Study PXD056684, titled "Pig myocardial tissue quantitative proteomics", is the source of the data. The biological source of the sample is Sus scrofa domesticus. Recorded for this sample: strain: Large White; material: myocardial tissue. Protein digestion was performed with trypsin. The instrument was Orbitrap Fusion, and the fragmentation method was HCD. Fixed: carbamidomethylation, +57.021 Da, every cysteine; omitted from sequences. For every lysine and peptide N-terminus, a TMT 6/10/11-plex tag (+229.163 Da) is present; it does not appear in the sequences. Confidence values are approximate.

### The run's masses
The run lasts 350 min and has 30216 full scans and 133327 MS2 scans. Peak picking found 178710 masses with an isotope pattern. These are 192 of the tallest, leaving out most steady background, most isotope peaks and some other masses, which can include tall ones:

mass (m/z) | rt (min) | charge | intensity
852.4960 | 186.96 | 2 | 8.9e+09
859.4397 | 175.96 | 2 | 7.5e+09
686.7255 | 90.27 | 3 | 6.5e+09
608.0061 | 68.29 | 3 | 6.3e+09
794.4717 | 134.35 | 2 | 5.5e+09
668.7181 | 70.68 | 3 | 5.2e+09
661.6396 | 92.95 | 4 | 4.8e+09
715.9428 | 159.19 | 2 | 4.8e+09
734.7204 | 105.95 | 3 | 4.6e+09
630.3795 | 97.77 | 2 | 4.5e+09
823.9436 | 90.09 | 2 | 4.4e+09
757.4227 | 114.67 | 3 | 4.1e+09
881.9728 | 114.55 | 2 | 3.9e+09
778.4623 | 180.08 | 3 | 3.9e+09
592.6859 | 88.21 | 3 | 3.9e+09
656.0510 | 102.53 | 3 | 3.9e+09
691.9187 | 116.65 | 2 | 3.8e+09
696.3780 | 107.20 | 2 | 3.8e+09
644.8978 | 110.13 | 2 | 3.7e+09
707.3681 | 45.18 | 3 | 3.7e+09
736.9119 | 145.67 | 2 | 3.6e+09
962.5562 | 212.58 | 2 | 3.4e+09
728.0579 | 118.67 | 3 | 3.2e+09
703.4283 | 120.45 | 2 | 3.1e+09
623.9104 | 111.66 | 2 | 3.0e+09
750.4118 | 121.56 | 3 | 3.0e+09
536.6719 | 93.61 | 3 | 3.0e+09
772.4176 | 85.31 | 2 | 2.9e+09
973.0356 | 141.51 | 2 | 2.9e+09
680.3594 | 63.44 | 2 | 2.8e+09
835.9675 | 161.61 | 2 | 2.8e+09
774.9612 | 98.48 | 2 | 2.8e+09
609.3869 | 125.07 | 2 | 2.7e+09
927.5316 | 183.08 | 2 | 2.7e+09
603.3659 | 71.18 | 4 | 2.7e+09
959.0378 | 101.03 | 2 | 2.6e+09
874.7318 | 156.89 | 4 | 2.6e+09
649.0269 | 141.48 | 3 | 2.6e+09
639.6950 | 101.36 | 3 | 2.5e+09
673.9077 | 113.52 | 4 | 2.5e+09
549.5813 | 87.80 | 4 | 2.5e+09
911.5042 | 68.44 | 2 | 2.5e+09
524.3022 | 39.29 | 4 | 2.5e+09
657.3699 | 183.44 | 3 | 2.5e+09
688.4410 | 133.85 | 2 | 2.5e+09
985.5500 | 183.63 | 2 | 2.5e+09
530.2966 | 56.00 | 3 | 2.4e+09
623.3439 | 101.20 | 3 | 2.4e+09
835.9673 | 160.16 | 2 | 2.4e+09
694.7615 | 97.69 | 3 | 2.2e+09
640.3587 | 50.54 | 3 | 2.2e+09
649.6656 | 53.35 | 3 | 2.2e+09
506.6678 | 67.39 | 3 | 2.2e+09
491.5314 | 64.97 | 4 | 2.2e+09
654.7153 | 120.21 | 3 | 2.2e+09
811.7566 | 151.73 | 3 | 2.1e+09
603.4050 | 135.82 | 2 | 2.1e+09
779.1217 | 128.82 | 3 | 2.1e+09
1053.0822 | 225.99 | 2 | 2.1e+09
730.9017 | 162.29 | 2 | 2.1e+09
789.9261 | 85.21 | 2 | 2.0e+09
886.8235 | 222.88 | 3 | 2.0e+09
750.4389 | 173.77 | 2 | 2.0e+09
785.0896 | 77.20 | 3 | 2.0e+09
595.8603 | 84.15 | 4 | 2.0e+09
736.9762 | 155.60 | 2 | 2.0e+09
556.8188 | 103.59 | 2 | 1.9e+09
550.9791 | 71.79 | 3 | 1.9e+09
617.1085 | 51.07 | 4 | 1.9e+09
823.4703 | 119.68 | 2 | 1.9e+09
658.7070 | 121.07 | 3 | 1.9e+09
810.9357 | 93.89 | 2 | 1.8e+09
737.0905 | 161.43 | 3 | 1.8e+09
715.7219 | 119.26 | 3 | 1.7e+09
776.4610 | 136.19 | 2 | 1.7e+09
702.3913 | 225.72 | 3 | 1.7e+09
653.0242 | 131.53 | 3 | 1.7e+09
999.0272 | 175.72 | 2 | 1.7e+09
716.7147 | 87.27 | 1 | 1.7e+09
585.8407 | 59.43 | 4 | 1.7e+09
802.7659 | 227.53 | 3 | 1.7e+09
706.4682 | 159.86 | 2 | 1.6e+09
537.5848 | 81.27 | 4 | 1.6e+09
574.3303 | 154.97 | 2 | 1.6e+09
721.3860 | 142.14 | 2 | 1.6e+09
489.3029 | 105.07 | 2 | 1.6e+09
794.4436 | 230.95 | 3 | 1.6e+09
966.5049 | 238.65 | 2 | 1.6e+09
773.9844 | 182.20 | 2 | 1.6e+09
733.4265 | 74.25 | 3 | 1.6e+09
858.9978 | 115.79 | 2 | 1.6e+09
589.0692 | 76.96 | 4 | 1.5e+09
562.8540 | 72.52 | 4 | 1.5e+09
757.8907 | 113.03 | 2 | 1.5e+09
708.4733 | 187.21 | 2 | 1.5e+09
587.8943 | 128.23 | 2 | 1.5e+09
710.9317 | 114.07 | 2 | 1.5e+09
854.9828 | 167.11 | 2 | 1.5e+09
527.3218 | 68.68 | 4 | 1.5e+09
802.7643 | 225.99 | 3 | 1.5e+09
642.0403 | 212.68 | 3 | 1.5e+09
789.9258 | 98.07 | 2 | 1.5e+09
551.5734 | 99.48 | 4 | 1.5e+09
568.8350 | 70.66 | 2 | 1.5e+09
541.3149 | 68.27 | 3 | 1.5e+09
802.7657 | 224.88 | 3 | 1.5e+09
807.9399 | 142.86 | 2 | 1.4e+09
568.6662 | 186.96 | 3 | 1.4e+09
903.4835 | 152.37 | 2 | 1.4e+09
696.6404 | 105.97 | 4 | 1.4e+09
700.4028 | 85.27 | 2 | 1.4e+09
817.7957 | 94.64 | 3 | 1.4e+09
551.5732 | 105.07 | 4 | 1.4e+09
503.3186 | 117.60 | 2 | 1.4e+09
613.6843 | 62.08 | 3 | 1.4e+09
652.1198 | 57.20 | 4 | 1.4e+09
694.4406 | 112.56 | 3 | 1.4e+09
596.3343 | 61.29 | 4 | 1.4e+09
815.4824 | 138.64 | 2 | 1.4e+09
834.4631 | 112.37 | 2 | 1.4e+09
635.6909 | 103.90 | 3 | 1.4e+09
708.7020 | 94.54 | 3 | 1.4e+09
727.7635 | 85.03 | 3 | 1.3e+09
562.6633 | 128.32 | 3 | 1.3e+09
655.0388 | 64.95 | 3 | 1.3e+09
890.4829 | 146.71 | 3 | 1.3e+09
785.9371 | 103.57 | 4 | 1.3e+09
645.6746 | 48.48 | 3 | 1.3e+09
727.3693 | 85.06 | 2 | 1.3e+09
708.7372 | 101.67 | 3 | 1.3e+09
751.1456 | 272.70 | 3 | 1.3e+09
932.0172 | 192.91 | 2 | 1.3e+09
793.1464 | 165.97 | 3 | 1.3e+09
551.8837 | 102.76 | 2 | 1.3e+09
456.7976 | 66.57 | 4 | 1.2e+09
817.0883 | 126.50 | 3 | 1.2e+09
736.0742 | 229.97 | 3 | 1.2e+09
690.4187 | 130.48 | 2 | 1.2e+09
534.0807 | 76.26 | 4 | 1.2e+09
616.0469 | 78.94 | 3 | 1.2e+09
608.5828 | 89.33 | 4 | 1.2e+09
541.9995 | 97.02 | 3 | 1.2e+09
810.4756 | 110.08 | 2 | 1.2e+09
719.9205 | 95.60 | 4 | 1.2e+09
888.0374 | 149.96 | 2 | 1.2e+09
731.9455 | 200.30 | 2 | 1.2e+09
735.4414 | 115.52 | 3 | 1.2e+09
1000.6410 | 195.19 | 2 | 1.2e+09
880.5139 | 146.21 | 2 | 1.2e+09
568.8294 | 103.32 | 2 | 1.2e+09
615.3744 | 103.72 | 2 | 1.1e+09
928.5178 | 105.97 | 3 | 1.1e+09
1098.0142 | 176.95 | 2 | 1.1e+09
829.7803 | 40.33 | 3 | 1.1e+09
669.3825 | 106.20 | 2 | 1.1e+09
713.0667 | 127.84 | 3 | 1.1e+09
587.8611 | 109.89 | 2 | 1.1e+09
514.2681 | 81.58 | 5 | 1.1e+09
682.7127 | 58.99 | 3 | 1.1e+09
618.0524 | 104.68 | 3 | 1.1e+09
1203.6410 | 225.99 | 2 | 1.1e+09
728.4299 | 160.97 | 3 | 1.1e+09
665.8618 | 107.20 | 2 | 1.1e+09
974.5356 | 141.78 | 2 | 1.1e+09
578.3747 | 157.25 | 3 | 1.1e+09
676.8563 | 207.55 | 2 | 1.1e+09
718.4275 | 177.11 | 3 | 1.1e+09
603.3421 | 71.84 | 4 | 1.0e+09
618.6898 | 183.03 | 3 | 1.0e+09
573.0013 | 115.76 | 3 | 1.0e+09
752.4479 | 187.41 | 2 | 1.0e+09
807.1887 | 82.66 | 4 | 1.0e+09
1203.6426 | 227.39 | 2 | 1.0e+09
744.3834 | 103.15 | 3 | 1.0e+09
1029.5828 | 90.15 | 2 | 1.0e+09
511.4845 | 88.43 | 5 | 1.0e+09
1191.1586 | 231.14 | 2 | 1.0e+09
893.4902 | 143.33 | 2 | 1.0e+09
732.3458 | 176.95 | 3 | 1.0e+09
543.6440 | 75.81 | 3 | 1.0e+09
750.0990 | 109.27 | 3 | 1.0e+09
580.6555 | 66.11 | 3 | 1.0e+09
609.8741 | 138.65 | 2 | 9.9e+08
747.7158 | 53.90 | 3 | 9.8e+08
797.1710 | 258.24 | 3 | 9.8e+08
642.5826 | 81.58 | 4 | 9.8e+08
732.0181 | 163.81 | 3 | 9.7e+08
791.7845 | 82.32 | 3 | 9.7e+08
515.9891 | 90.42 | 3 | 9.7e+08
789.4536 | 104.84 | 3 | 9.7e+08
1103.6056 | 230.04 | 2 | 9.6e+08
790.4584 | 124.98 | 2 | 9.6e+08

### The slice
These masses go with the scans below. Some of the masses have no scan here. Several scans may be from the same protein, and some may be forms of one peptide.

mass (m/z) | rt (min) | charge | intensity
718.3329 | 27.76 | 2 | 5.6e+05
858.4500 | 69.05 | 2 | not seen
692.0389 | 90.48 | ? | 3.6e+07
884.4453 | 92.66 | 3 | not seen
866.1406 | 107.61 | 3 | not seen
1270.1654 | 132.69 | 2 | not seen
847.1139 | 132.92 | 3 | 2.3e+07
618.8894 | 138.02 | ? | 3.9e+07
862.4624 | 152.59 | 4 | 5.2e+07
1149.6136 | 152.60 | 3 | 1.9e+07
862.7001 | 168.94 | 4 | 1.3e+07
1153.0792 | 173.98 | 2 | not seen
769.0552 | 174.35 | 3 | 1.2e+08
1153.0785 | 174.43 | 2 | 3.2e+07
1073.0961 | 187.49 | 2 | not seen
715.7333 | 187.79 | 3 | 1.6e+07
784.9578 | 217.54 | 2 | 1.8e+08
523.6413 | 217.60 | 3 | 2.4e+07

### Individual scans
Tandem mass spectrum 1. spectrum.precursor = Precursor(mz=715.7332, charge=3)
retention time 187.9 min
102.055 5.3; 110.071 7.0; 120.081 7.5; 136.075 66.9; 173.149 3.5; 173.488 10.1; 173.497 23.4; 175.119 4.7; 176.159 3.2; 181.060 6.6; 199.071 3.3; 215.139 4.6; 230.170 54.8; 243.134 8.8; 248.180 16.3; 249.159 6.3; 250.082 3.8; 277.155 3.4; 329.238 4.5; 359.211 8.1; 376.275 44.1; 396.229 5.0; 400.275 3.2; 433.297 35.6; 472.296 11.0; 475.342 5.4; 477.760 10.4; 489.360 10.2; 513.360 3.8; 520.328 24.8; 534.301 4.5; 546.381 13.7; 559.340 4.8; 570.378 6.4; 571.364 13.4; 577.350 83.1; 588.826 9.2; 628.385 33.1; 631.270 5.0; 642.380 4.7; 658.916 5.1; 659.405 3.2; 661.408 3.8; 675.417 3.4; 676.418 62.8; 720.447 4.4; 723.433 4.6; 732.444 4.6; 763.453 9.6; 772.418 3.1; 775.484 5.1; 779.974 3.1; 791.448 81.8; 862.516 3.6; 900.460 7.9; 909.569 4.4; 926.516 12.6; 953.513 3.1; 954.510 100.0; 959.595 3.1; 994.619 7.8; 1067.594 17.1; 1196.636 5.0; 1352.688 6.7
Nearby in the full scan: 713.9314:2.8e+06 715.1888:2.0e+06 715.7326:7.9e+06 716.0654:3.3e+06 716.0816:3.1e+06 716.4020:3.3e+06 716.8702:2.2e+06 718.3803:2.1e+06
Match: ELVGYYIESSVVGSGK [99%]
From: Myomesin-1 (MYOM1, A0A5G2RCH7)
What each peak is: 376.275 (y1), 433.297 (y2), 520.328 (y3), 577.350 (y4), 676.418 (y5), 775.484 (y6), 862.516 (y7), 359.211 (b1), 472.296 (b2), 571.364 (b3), 628.385 (b4), 791.448 (b5), 954.510 (b6), 1067.594 (b7), 1196.636 (b8), 559.340 (y4-H2O), 1352.688 (b10-H2O), 763.453 (a5), 926.516 (a6), 215.139 (int. IE-CO), 243.134 (int. IE), 249.159 (int. YI-CO), 277.155 (int. YI), 102.055 (imm. E), 136.075 (imm. Y), 230.170 (whole tag)

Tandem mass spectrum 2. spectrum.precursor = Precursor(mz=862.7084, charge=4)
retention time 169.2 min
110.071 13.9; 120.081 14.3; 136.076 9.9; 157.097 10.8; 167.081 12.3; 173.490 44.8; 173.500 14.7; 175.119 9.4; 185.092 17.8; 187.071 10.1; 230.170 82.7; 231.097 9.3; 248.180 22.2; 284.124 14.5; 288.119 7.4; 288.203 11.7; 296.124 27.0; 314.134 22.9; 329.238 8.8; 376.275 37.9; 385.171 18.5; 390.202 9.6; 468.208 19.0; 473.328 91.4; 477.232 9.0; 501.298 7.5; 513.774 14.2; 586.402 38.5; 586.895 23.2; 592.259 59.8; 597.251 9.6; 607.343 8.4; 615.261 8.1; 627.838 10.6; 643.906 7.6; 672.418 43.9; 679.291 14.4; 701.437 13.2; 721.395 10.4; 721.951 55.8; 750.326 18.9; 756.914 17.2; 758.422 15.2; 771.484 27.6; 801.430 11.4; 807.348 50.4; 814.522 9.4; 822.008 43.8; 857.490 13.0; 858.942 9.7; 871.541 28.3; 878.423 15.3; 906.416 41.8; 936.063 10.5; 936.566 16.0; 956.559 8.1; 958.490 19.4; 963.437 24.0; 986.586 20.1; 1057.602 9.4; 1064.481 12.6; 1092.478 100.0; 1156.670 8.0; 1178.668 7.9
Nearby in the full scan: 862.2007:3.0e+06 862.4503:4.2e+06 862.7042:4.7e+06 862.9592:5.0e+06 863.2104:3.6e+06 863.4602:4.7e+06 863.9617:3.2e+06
Match: CSN[Deamidated]SAGVGEPSEATEVTVVGDKLDIPK [99%]
From: Myomesin-1 (MYOM1, A0A5G2RCH7)
What each peak is: 376.275 (y1), 473.328 (y2), 701.437 (y4), 814.522 (y5), 643.906 (y7²⁺), 672.418 (y8²⁺), 721.951 (y9²⁺), 771.484 (y10²⁺), 822.008 (y11²⁺), 871.541 (y12²⁺), 936.063 (y13²⁺), 986.586 (y14²⁺), 1178.668 (y18²⁺), 390.202 (b1), 477.232 (b2), 592.259 (b3), 679.291 (b4), 750.326 (b5), 807.348 (b6), 906.416 (b7), 963.437 (b8), 1092.478 (b9), 878.423 (a7), 1064.481 (a9), 157.097 (int. GV), 167.081 (int. PS-H2O), 185.092 (int. PS), 187.071 (int. GE), 231.097 (int. TE), 284.124 (int. GEP), 288.119 (int. SEA), 296.124 (int. EPS-H2O), 314.134 (int. EPS), 385.171 (int. PSEA), 615.261 (int. PSEATE), 230.170 (whole tag), 936.566 (y13²⁺ 13C)

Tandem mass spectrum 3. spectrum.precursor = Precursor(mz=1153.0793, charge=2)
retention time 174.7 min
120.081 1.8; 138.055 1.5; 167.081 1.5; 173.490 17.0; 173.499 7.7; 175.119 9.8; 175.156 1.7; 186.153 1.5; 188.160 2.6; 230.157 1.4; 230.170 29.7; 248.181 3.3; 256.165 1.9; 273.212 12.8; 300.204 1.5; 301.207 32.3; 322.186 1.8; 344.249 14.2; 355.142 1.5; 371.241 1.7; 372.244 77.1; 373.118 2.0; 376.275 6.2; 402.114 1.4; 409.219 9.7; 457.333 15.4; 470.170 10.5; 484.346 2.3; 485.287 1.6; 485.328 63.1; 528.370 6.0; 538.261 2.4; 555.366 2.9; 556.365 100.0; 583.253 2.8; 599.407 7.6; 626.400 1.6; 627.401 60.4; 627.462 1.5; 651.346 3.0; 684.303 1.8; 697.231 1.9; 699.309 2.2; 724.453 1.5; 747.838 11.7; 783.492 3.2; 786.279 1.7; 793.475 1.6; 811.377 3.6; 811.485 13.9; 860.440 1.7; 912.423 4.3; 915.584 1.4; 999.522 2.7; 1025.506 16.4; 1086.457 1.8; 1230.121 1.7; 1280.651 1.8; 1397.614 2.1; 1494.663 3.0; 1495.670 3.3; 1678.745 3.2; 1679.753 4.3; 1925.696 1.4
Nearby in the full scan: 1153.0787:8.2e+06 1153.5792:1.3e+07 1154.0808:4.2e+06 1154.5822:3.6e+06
Match: AAIAAPSPPCDITCLESFR [99%]
From: Myomesin-1 (MYOM1, A0A5G2RCH7)
What each peak is: 175.119 (y1), 322.186 (y2), 409.219 (y3), 538.261 (y4), 651.346 (y5), 811.377 (y6), 912.423 (y7), 1025.506 (y8), 1397.614 (y11), 699.309 (y11²⁺), 1494.663 (y12), 747.838 (y12²⁺), 1678.745 (y14), 301.207 (b1), 372.244 (b2), 485.328 (b3), 556.365 (b4), 627.401 (b5), 724.453 (b6), 811.485 (b7), 1280.651 (b11), 793.475 (b7-H2O), 273.212 (a1), 344.249 (a2), 457.333 (a3), 528.370 (a4), 599.407 (a5), 783.492 (a7), 256.165 (int. AIA), 355.142 (int. PPC), 373.118 (int. PCD), 470.170 (int. PPCD), 583.253 (int. PPCDI), 684.303 (int. PPCDIT), 120.081 (imm. F), 230.170 (whole tag), 1495.670 (y12 13C), 1679.753 (y14 13C)

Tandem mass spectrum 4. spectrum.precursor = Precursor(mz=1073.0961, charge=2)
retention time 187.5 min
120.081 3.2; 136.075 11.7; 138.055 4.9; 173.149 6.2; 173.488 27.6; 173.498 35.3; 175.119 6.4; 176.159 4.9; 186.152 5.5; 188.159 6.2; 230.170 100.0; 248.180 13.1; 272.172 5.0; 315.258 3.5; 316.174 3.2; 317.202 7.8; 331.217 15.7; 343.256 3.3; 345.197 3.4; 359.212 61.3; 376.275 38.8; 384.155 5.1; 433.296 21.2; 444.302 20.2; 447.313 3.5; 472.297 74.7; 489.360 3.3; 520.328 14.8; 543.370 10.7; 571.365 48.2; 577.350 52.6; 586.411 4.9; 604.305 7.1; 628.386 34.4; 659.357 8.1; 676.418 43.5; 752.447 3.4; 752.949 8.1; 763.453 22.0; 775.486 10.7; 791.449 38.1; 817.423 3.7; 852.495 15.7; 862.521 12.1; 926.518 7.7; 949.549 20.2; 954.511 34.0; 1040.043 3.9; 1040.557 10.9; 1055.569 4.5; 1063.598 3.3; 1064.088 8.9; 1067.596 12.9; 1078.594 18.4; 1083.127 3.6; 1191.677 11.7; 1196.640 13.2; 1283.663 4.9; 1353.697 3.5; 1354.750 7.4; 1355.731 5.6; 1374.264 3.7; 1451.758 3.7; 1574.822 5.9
The same neutral mass as scan 1, in a different charge state and at about the same time. Shared peaks include scan 1's b8, y1, y2, y3, y4, y5, y6 and y7.
Match: ELVGYYIESSVVGSGK [99%]
From: Myomesin-1 (MYOM1, A0A5G2RCH7)
What each peak is: 376.275 (y1), 433.296 (y2), 520.328 (y3), 577.350 (y4), 676.418 (y5), 775.486 (y6), 862.521 (y7), 949.549 (y8), 1078.594 (y9), 1191.677 (y10), 1354.750 (y11), 1574.822 (y13), 359.212 (b1), 472.297 (b2), 571.365 (b3), 628.386 (b4), 791.449 (b5), 954.511 (b6), 1067.596 (b7), 1196.640 (b8), 1283.663 (b9), 1451.758 (b11-H2O), 331.217 (a1), 444.302 (a2), 543.370 (a3), 763.453 (a5), 926.518 (a6), 1064.088 (precursor-H2O²⁺), 384.155 (int. GYY), 136.075 (imm. Y), 230.170 (whole tag)

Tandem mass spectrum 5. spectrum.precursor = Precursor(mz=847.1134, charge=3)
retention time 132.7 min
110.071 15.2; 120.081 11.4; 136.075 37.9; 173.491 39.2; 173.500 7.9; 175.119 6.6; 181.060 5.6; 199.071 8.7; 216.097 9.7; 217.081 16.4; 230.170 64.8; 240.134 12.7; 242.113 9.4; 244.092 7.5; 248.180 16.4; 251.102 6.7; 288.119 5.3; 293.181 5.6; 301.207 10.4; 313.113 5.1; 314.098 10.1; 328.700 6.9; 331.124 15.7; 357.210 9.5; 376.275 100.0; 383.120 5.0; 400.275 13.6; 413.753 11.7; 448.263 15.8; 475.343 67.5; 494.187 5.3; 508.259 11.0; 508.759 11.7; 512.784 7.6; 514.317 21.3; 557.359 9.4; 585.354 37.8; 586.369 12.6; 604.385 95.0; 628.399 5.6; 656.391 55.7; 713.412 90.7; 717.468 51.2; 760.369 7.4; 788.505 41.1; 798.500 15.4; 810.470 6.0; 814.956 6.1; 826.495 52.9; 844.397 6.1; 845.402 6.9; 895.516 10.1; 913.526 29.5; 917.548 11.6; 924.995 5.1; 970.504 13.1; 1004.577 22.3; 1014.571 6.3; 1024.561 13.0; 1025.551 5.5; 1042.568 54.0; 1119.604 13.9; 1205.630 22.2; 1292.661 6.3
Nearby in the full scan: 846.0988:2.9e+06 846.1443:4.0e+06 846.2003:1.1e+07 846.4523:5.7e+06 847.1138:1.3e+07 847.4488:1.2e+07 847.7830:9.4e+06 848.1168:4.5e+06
Match: AVNAAGLSEYSQDSEAIEVK [99%]
From: Myomesin-1 (MYOM1, A0A5G2RCH7)
What each peak is: 376.275 (y1), 475.343 (y2), 604.385 (y3), 717.468 (y4), 788.505 (y5), 917.548 (y6), 1004.577 (y7), 1119.604 (y8), 301.207 (b1), 400.275 (b2), 514.317 (b3), 585.354 (b4), 656.391 (b5), 713.412 (b6), 826.495 (b7), 913.526 (b8), 1042.568 (b9), 1205.630 (b10), 1292.661 (b11), 586.369 (y3-H2O), 895.516 (b8-H2O), 1024.561 (b9-H2O), 1025.551 (b9-NH3), 557.359 (a4), 628.399 (a5), 798.500 (a7), 1014.571 (a9), 199.071 (int. SE-H2O), 216.097 (int. SQ), 217.081 (int. SE), 244.092 (int. QD), 251.102 (int. YS), 288.119 (int. SEA), 313.113 (int. SQD-H2O), 331.124 (int. SQD), 494.187 (int. YSQD), 136.075 (imm. Y), 230.170 (whole tag)

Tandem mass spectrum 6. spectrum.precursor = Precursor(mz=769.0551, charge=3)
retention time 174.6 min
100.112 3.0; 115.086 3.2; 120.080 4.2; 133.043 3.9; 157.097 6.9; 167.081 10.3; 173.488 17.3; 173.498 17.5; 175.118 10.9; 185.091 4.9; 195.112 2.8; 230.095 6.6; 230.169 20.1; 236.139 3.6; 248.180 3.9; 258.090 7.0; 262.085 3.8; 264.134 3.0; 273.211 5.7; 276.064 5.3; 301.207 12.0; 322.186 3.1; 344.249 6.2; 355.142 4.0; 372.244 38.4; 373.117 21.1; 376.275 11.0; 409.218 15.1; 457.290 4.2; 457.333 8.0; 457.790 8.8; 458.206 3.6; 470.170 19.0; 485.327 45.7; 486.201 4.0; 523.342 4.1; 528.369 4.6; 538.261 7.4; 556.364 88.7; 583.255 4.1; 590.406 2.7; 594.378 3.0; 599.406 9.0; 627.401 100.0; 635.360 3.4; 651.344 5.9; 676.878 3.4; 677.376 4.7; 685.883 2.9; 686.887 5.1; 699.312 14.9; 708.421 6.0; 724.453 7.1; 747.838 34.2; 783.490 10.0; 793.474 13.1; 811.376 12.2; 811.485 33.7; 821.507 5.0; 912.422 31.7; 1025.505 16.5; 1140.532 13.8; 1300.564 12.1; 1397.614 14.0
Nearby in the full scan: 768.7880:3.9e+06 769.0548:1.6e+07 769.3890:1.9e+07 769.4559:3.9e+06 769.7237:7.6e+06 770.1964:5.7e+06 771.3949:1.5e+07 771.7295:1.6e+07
The same neutral mass as scan 3, in a different charge state and at about the same time. The peaks in common include that scan's y4, y5, y6, y7, y8, y11, y11²⁺ and y12²⁺.
Match: AAIAAPSPPCDITCLESFR [99%]
From: Myomesin-1 (MYOM1, A0A5G2RCH7)
What each peak is: 175.118 (y1), 322.186 (y2), 409.218 (y3), 538.261 (y4), 651.344 (y5), 811.376 (y6), 912.422 (y7), 1025.505 (y8), 1140.532 (y9), 1300.564 (y10), 1397.614 (y11), 699.312 (y11²⁺), 747.838 (y12²⁺), 301.207 (b1), 372.244 (b2), 485.327 (b3), 556.364 (b4), 627.401 (b5), 724.453 (b6), 811.485 (b7), 793.474 (b7-H2O), 273.211 (a1), 344.249 (a2), 457.333 (a3), 528.369 (a4), 599.406 (a5), 783.490 (a7), 157.097 (int. PS-CO), 167.081 (int. PS-H2O), 185.091 (int. PS), 195.112 (int. PP), 230.095 (int. PC-CO), 258.090 (int. PC), 262.085 (int. TC), 276.064 (int. CD), 355.142 (int. PPC), 373.117 (int. PCD), 470.170 (int. PPCD), 486.201 (int. PCDI), 583.255 (int. PPCDI), 120.080 (imm. F), 133.043 (imm. C(cam)), 230.169 (whole tag)

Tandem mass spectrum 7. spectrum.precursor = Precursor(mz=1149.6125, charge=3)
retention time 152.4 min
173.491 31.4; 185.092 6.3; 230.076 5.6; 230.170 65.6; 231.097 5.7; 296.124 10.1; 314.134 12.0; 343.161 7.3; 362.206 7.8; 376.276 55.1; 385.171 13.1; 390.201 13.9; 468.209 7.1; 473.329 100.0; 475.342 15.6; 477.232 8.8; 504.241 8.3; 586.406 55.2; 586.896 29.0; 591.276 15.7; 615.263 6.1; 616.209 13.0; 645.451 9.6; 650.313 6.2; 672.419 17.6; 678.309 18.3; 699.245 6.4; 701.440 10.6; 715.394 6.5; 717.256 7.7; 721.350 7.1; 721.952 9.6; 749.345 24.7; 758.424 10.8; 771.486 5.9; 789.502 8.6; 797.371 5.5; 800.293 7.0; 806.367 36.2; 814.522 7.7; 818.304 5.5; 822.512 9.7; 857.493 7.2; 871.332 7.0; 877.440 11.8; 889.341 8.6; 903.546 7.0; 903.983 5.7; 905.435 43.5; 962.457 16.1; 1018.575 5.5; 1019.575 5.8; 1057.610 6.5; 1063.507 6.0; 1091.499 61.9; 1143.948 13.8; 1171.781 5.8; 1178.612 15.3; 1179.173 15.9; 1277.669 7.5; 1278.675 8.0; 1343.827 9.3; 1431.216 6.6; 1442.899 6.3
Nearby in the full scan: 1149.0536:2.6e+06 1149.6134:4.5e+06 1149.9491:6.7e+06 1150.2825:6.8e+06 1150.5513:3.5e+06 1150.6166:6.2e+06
Compared with scan 2, the neutral mass is about 0.99 Da lighter. Shared peaks include that scan's b2, y1, y2, y4, y5, y8²⁺, y9²⁺ and y10²⁺. Shifted by that mass: that scan's b3 to 591.276, b4 to 678.309, b5 to 749.345, b6 to 806.367, b7 to 905.435.
Match: CSNSAGVGEPSEATEVTVVGDKLDIPK [99%]
From: Myomesin-1 (MYOM1, A0A5G2RCH7)
What each peak is: 376.276 (y1), 473.329 (y2), 701.440 (y4), 814.522 (y5), 1171.781 (y6), 1343.827 (y8), 672.419 (y8²⁺), 1442.899 (y9), 721.952 (y9²⁺), 771.486 (y10²⁺), 390.201 (b1), 477.232 (b2), 591.276 (b3), 678.309 (b4), 749.345 (b5), 806.367 (b6), 905.435 (b7), 962.457 (b8), 1091.499 (b9), 1431.216 (b24²⁺), 362.206 (a1), 650.313 (a4), 721.350 (a5), 877.440 (a7), 1063.507 (a9), 1143.948 (precursor-NH3³⁺), 185.092 (int. PS), 231.097 (int. TE), 296.124 (int. EPS-H2O), 314.134 (int. EPS), 343.161 (int. GVGE), 385.171 (int. PSEA), 615.263 (int. PSEATE), 230.170 (whole tag)

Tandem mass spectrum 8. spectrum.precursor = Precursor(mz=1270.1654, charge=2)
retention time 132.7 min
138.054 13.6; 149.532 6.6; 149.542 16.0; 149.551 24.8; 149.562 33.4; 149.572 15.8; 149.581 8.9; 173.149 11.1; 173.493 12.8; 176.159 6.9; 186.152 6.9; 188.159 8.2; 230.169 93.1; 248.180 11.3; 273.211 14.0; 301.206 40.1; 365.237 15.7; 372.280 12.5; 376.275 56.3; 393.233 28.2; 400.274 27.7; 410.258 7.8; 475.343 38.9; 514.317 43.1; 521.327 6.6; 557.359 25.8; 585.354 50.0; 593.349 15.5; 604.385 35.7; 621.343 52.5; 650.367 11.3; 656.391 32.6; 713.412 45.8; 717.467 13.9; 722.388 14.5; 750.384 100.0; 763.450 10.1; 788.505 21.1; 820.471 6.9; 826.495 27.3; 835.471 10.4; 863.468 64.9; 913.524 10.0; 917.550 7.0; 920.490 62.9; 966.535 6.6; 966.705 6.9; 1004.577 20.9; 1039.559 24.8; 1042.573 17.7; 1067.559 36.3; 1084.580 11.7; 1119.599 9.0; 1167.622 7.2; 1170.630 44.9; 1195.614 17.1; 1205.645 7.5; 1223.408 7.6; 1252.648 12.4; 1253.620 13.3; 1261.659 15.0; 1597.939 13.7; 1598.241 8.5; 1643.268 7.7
The same neutral mass as scan 5, at another charge and at about the same time. Recurring here: scan 5's y1, y2, y3, y4, y5, y6, y7 and y8.
Match: AVNAAGLSEYSQDSEAIEVK [99%]
From: Myomesin-1 (MYOM1, A0A5G2RCH7)
What each peak is: 376.275 (y1), 475.343 (y2), 604.385 (y3), 717.467 (y4), 788.505 (y5), 917.550 (y6), 1004.577 (y7), 1119.599 (y8), 301.206 (b1), 400.274 (b2), 514.317 (b3), 585.354 (b4), 656.391 (b5), 713.412 (b6), 826.495 (b7), 913.524 (b8), 1042.573 (b9), 273.211 (a1), 372.280 (a2), 557.359 (a4), 1261.659 (precursor-NH3²⁺), 230.169 (whole tag)

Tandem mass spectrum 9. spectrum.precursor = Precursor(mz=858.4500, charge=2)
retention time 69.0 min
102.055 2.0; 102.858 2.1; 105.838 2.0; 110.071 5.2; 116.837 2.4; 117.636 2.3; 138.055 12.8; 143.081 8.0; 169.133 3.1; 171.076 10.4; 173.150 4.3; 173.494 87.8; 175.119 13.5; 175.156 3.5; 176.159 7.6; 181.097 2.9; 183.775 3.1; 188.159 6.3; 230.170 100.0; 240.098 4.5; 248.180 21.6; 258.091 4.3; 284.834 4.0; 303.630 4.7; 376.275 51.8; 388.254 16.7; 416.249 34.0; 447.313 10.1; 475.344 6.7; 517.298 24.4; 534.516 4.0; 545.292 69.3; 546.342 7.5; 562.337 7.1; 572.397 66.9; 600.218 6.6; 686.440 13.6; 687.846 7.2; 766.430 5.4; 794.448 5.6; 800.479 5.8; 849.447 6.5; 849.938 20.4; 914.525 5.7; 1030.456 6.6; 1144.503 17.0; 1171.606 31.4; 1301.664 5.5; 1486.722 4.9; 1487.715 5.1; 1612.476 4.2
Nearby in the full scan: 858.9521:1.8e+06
Match: WEPCNNNPVK [99%]
From: Myomesin-1 (MYOM1, A0A5G2RCH7)
What each peak is: 376.275 (y1), 475.344 (y2), 572.397 (y3), 686.440 (y4), 800.479 (y5), 914.525 (y6), 1171.606 (y8), 416.249 (b1), 545.292 (b2), 1030.456 (b6), 1144.503 (b7), 388.254 (a1), 517.298 (a2), 849.447 (precursor-H2O²⁺), 849.938 (precursor-NH3²⁺), 258.091 (int. PC), 600.218 (int. PCNNN), 102.055 (imm. E), 230.170 (whole tag)

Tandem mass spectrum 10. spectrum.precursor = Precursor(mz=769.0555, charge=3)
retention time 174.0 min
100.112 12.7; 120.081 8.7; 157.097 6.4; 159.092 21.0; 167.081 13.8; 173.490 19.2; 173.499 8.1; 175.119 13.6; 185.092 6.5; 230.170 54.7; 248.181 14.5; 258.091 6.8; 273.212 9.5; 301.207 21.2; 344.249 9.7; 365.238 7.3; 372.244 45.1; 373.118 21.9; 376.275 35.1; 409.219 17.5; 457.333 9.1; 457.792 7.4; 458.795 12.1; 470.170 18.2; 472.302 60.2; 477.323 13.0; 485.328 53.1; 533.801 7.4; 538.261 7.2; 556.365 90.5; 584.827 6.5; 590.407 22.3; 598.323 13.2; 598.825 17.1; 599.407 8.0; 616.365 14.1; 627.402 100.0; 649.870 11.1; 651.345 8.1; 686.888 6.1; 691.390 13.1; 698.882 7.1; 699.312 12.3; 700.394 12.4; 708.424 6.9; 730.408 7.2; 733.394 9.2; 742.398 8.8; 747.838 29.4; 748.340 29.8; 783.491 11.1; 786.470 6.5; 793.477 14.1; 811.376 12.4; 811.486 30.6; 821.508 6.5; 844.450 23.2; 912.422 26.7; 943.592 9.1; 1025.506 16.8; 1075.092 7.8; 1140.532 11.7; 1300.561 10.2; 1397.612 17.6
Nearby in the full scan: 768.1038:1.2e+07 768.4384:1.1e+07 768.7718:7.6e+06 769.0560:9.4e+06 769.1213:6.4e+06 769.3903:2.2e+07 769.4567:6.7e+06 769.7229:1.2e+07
Same neutral mass as scan 3, in a different charge state. The peaks in common include that scan's y4, y5, y6, y7, y8, y11, y11²⁺ and y12²⁺.
Match: AAIAAPSPPCDITCLESFR [99%]
From: Myomesin-1 (MYOM1, A0A5G2RCH7)
What each peak is: 175.119 (y1), 409.219 (y3), 538.261 (y4), 651.345 (y5), 811.376 (y6), 912.422 (y7), 1025.506 (y8), 1140.532 (y9), 1300.561 (y10), 1397.612 (y11), 699.312 (y11²⁺), 747.838 (y12²⁺), 301.207 (b1), 372.244 (b2), 485.328 (b3), 556.365 (b4), 627.402 (b5), 811.486 (b7), 793.477 (b7-H2O), 273.212 (a1), 344.249 (a2), 457.333 (a3), 599.407 (a5), 783.491 (a7), 157.097 (int. PS-CO), 167.081 (int. PS-H2O), 185.092 (int. PS), 258.091 (int. PC), 373.118 (int. PCD), 470.170 (int. PPCD), 120.081 (imm. F), 230.170 (whole tag), 748.340 (y12²⁺ 13C)

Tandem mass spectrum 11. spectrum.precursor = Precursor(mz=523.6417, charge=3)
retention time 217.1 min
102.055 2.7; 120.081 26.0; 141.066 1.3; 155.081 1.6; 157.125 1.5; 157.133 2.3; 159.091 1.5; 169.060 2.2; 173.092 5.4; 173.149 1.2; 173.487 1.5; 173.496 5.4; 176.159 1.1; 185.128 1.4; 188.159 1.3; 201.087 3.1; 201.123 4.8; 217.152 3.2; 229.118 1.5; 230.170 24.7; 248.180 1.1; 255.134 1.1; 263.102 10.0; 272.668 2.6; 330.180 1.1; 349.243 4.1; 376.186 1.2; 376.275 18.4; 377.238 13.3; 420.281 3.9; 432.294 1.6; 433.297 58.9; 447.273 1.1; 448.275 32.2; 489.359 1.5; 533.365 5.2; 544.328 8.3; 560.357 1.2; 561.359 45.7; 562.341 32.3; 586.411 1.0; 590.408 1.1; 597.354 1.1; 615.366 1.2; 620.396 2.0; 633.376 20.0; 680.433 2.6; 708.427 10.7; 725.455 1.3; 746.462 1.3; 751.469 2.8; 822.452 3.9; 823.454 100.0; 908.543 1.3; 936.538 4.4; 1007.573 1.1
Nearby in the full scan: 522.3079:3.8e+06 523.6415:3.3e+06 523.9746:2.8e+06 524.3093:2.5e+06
Match: FALFDLAEGK [99%]
From: Myomesin-1 (MYOM1, A0A5G2RCH7)
What each peak is: 376.275 (y1), 433.297 (y2), 217.152 (y2²⁺), 562.341 (y3), 633.376 (y4), 746.462 (y5), 377.238 (b1), 448.275 (b2), 561.359 (b3), 708.427 (b4), 823.454 (b5), 936.538 (b6), 1007.573 (b7), 544.328 (y3-H2O), 272.668 (y3-H2O²⁺), 615.366 (y4-H2O), 349.243 (a1), 420.281 (a2), 533.365 (a3), 680.433 (a4), 908.543 (a6), 157.133 (int. AL-CO), 173.092 (int. AE-CO), 185.128 (int. AL), 201.087 (int. AE), 201.123 (int. DL-CO), 229.118 (int. DL), 263.102 (int. FD), 376.186 (int. LFD), 102.055 (imm. E), 120.081 (imm. F), 230.170 (whole tag)

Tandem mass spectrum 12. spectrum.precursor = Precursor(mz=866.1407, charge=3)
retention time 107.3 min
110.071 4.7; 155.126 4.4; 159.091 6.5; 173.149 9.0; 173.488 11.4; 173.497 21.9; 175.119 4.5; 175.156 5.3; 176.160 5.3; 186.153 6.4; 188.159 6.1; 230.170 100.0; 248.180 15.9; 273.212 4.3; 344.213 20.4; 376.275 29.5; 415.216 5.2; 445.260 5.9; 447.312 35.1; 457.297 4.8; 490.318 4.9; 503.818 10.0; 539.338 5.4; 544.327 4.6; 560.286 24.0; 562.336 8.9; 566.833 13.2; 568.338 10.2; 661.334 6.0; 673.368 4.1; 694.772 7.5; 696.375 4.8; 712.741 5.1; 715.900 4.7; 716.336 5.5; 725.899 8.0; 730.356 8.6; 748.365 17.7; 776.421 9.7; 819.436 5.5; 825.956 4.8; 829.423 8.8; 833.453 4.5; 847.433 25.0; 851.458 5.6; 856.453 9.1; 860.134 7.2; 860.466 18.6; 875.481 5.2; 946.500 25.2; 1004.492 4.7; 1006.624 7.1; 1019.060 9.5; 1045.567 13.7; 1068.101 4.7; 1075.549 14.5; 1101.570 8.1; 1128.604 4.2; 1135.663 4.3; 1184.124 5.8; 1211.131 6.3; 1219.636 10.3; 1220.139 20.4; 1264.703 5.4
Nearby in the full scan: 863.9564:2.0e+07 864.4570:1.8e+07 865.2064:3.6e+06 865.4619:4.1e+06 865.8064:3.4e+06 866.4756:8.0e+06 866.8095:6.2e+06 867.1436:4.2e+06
Match: NTDTSVVVTWEESKDAK [99%]
From: Myomesin-1 (MYOM1, A0A5G2RCH7)
What each peak is: 376.275 (y1), 447.312 (y2), 562.336 (y3), 1006.624 (y5), 503.818 (y5²⁺), 1135.663 (y6), 568.338 (y6²⁺), 1264.703 (y7), 725.899 (y8²⁺), 776.421 (y9²⁺), 825.956 (y10²⁺), 875.481 (y11²⁺), 1019.060 (y14²⁺), 344.213 (b1), 445.260 (b2), 560.286 (b3), 661.334 (b4), 748.365 (b5), 847.433 (b6), 946.500 (b7), 1045.567 (b8), 1075.549 (b15²⁺), 544.327 (y3-H2O), 730.356 (b5-H2O), 829.423 (b6-H2O), 1128.604 (b9-H2O), 819.436 (a6), 860.134 (precursor-H2O³⁺), 860.466 (precursor-NH3³⁺), 159.091 (imm. W), 230.170 (whole tag)

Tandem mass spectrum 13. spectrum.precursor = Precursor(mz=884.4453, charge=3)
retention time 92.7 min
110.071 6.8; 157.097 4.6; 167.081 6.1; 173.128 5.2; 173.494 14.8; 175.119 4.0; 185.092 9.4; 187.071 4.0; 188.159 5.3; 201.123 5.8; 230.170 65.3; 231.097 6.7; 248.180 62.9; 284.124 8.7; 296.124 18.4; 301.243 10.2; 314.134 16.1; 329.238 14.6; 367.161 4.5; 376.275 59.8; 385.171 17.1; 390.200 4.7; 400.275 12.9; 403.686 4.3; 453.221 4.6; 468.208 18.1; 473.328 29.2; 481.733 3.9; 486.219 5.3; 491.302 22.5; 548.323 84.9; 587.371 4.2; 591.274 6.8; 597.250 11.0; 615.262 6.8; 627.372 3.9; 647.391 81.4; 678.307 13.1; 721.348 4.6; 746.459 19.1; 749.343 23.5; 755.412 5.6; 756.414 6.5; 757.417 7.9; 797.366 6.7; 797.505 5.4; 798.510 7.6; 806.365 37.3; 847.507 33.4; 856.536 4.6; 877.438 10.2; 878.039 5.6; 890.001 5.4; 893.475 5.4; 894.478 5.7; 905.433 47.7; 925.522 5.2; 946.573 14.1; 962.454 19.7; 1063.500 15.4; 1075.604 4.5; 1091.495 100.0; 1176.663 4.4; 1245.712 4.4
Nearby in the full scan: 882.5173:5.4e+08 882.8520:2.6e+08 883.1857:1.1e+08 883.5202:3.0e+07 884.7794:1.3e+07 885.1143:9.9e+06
Compared with scan 7, this peptide measures about 795.50 Da lighter. Recurring here: that scan's b3, b4, b5, b6, b7, b8, b9 and y1. Moved by the same mass: that scan's y8 to 548.323 (y3 here), y9 to 647.391 (y4 here).
Match: CSNSAGVGEPSEATEVTVVGDK [99%]
From: Myomesin-1 (MYOM1, A0A5G2RCH7)
What each peak is: 376.275 (y1), 491.302 (y2), 548.323 (y3), 647.391 (y4), 746.459 (y5), 847.507 (y6), 946.573 (y7), 1176.663 (y9), 390.200 (b1), 591.274 (b3), 678.307 (b4), 749.343 (b5), 806.365 (b6), 905.433 (b7), 962.454 (b8), 1091.495 (b9), 721.348 (a5), 877.438 (a7), 1063.500 (a9), 157.097 (int. GV), 167.081 (int. PS-H2O), 173.128 (int. VT-CO), 185.092 (int. PS), 187.071 (int. GE), 201.123 (int. VT), 231.097 (int. TE), 284.124 (int. GEP), 296.124 (int. EPS-H2O), 314.134 (int. EPS), 385.171 (int. PSEA), 486.219 (int. PSEAT), 615.262 (int. PSEATE), 230.170 (whole tag)

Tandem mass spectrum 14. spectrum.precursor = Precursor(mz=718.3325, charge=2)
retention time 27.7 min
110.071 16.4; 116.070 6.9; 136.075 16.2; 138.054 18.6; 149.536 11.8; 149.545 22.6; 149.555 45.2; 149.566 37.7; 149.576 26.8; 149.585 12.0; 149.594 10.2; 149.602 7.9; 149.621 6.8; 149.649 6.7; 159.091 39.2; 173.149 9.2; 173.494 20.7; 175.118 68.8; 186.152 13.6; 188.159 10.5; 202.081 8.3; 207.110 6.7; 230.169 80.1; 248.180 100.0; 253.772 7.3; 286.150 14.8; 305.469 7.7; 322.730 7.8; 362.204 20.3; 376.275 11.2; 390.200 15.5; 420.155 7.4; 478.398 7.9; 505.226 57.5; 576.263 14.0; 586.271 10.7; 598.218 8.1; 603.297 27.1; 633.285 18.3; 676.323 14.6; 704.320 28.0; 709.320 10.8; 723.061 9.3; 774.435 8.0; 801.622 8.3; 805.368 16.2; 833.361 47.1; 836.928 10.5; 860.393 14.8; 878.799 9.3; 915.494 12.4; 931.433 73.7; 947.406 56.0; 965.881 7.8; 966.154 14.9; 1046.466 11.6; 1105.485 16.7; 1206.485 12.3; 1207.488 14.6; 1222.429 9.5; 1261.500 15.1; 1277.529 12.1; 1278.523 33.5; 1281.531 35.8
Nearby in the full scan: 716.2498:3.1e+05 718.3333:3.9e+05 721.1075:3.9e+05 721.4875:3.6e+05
Match: CDAGAENWQR [99%]
From: Myomesin-1 (MYOM1, A0A5G2RCH7)
What each peak is: 175.118 (y1), 603.297 (y4), 860.393 (y7), 931.433 (y8), 1046.466 (y9), 390.200 (b1), 505.226 (b2), 576.263 (b3), 633.285 (b4), 704.320 (b5), 833.361 (b6), 947.406 (b7), 286.150 (y2-NH3), 586.271 (y4-NH3), 362.204 (a1), 676.323 (a5), 805.368 (a6), 709.320 (precursor-H2O²⁺), 159.091 (imm. W), 230.169 (whole tag)

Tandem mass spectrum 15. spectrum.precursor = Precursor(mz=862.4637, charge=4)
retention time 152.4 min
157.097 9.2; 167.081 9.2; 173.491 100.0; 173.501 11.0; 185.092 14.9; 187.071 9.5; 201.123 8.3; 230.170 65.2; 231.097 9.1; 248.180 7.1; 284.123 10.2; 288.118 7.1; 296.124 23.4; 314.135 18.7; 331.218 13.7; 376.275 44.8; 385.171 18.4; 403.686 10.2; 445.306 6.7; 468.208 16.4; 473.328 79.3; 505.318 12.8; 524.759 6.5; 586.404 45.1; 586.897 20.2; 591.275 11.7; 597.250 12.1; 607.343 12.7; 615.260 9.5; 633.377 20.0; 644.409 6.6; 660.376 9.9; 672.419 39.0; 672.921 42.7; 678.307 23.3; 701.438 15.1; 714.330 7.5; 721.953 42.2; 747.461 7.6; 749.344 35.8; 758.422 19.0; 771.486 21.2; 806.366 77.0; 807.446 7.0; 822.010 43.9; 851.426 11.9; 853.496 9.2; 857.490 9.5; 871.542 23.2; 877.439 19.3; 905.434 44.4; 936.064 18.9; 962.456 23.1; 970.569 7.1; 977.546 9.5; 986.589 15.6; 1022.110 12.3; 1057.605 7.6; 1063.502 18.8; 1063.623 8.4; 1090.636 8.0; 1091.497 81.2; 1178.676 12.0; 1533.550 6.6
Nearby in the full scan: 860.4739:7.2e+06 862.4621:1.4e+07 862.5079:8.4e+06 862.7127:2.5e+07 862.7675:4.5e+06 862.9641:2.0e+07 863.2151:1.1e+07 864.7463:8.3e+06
The same neutral mass as scan 7, in a different charge state and at about the same time. Shared peaks include that scan's b8, b9, y1, y2, y4, y8²⁺, y9²⁺ and y10²⁺.
Match: CSNSAGVGEPSEATEVTVVGDKLDIPK [99%]
From: Myomesin-1 (MYOM1, A0A5G2RCH7)
What each peak is: 376.275 (y1), 473.328 (y2), 701.438 (y4), 672.419 (y8²⁺), 721.953 (y9²⁺), 771.486 (y10²⁺), 822.010 (y11²⁺), 871.542 (y12²⁺), 936.064 (y13²⁺), 986.589 (y14²⁺), 1022.110 (y15²⁺), 1178.676 (y18²⁺), 591.275 (b3), 678.307 (b4), 749.344 (b5), 806.366 (b6), 905.434 (b7), 962.456 (b8), 1091.497 (b9), 877.439 (a7), 1063.502 (a9), 157.097 (int. GV), 167.081 (int. PS-H2O), 185.092 (int. PS), 187.071 (int. GE), 201.123 (int. VT), 231.097 (int. TE), 284.123 (int. GEP), 288.118 (int. SEA), 296.124 (int. EPS-H2O), 314.135 (int. EPS), 385.171 (int. PSEA), 615.260 (int. PSEATE), 230.170 (whole tag), 672.921 (y8²⁺ 13C)
Likely interfering peptide: TLSEFGLIQEK/2 at m/z 862.01, with 505.318 (y2), 633.377 (y3), 660.376 (b4), 807.446 (b5), 977.546 (b7), 1090.636 (b8)

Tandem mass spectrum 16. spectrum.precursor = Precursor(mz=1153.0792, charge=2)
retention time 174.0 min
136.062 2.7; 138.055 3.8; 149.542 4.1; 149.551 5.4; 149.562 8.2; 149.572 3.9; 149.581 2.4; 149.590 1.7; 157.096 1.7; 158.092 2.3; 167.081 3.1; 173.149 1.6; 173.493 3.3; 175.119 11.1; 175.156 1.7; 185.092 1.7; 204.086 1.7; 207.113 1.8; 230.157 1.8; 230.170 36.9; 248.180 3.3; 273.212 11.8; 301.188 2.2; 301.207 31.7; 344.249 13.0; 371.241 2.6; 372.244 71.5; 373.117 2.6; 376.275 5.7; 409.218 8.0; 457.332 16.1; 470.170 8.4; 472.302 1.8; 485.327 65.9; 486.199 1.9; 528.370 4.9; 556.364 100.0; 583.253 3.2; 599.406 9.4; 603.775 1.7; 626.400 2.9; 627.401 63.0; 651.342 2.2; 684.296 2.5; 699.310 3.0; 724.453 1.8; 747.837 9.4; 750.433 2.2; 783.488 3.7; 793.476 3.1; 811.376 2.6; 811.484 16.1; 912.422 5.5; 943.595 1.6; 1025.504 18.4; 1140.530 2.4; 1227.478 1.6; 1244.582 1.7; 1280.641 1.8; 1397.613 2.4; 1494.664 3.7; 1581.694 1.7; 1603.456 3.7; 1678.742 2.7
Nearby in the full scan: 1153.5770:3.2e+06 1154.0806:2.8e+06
The same precursor as scan 3. Shared peaks include that scan's y6, y7, y8, y11, y11²⁺, y12, y12²⁺ and y14.
Match: AAIAAPSPPCDITCLESFR [99%]
From: Myomesin-1 (MYOM1, A0A5G2RCH7)
What each peak is: 175.119 (y1), 409.218 (y3), 651.342 (y5), 811.376 (y6), 912.422 (y7), 1025.504 (y8), 1140.530 (y9), 1397.613 (y11), 699.310 (y11²⁺), 1494.664 (y12), 747.837 (y12²⁺), 1581.694 (y13), 1678.742 (y14), 301.207 (b1), 372.244 (b2), 485.327 (b3), 556.364 (b4), 627.401 (b5), 724.453 (b6), 811.484 (b7), 1280.641 (b11), 158.092 (y1-NH3), 793.476 (b7-H2O), 273.212 (a1), 344.249 (a2), 457.332 (a3), 528.370 (a4), 599.406 (a5), 783.488 (a7), 157.096 (int. PS-CO), 167.081 (int. PS-H2O), 185.092 (int. PS), 373.117 (int. PCD), 470.170 (int. PPCD), 486.199 (int. PCDI), 583.253 (int. PPCDI), 684.296 (int. PPCDIT), 230.170 (whole tag)

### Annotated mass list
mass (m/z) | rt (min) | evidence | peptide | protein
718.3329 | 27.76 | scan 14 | CDAGAENWQR | MYOM1
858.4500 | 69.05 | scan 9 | WEPCNNNPVK | MYOM1
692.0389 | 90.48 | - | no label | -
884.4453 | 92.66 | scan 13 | CSNSAGVGEPSEATEVTVVGDK | MYOM1
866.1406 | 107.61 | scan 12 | NTDTSVVVTWEESKDAK | MYOM1
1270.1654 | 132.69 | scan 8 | AVNAAGLSEYSQDSEAIEVK | MYOM1
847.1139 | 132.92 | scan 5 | AVNAAGLSEYSQDSEAIEVK | MYOM1
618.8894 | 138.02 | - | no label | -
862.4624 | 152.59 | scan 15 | CSNSAGVGEPSEATEVTVVGDKLDIPK | MYOM1
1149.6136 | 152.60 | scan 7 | CSNSAGVGEPSEATEVTVVGDKLDIPK | MYOM1
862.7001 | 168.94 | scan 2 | CSN[Deamidated]SAGVGEPSEATEVTVVGDKLDIPK | MYOM1
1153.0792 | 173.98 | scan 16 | AAIAAPSPPCDITCLESFR | MYOM1
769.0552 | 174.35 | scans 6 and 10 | AAIAAPSPPCDITCLESFR | MYOM1
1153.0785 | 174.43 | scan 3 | AAIAAPSPPCDITCLESFR | MYOM1
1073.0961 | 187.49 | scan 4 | ELVGYYIESSVVGSGK | MYOM1
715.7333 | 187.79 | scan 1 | ELVGYYIESSVVGSGK | MYOM1
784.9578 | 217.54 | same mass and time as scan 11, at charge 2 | FALFDLAEGK | MYOM1
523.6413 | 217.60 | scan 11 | FALFDLAEGK | MYOM1

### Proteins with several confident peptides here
- Scans 1, 2, 3, 4, 5, 6, 7, 8, 9, 10, 11, 12, 13, 14, 15 and 16: 9 peptides of Myomesin-1 (MYOM1, A0A5G2RCH7). These scans cover residues 643-652, 664-673, 681-707, 717-759 and 780-818 of its 1559 residues.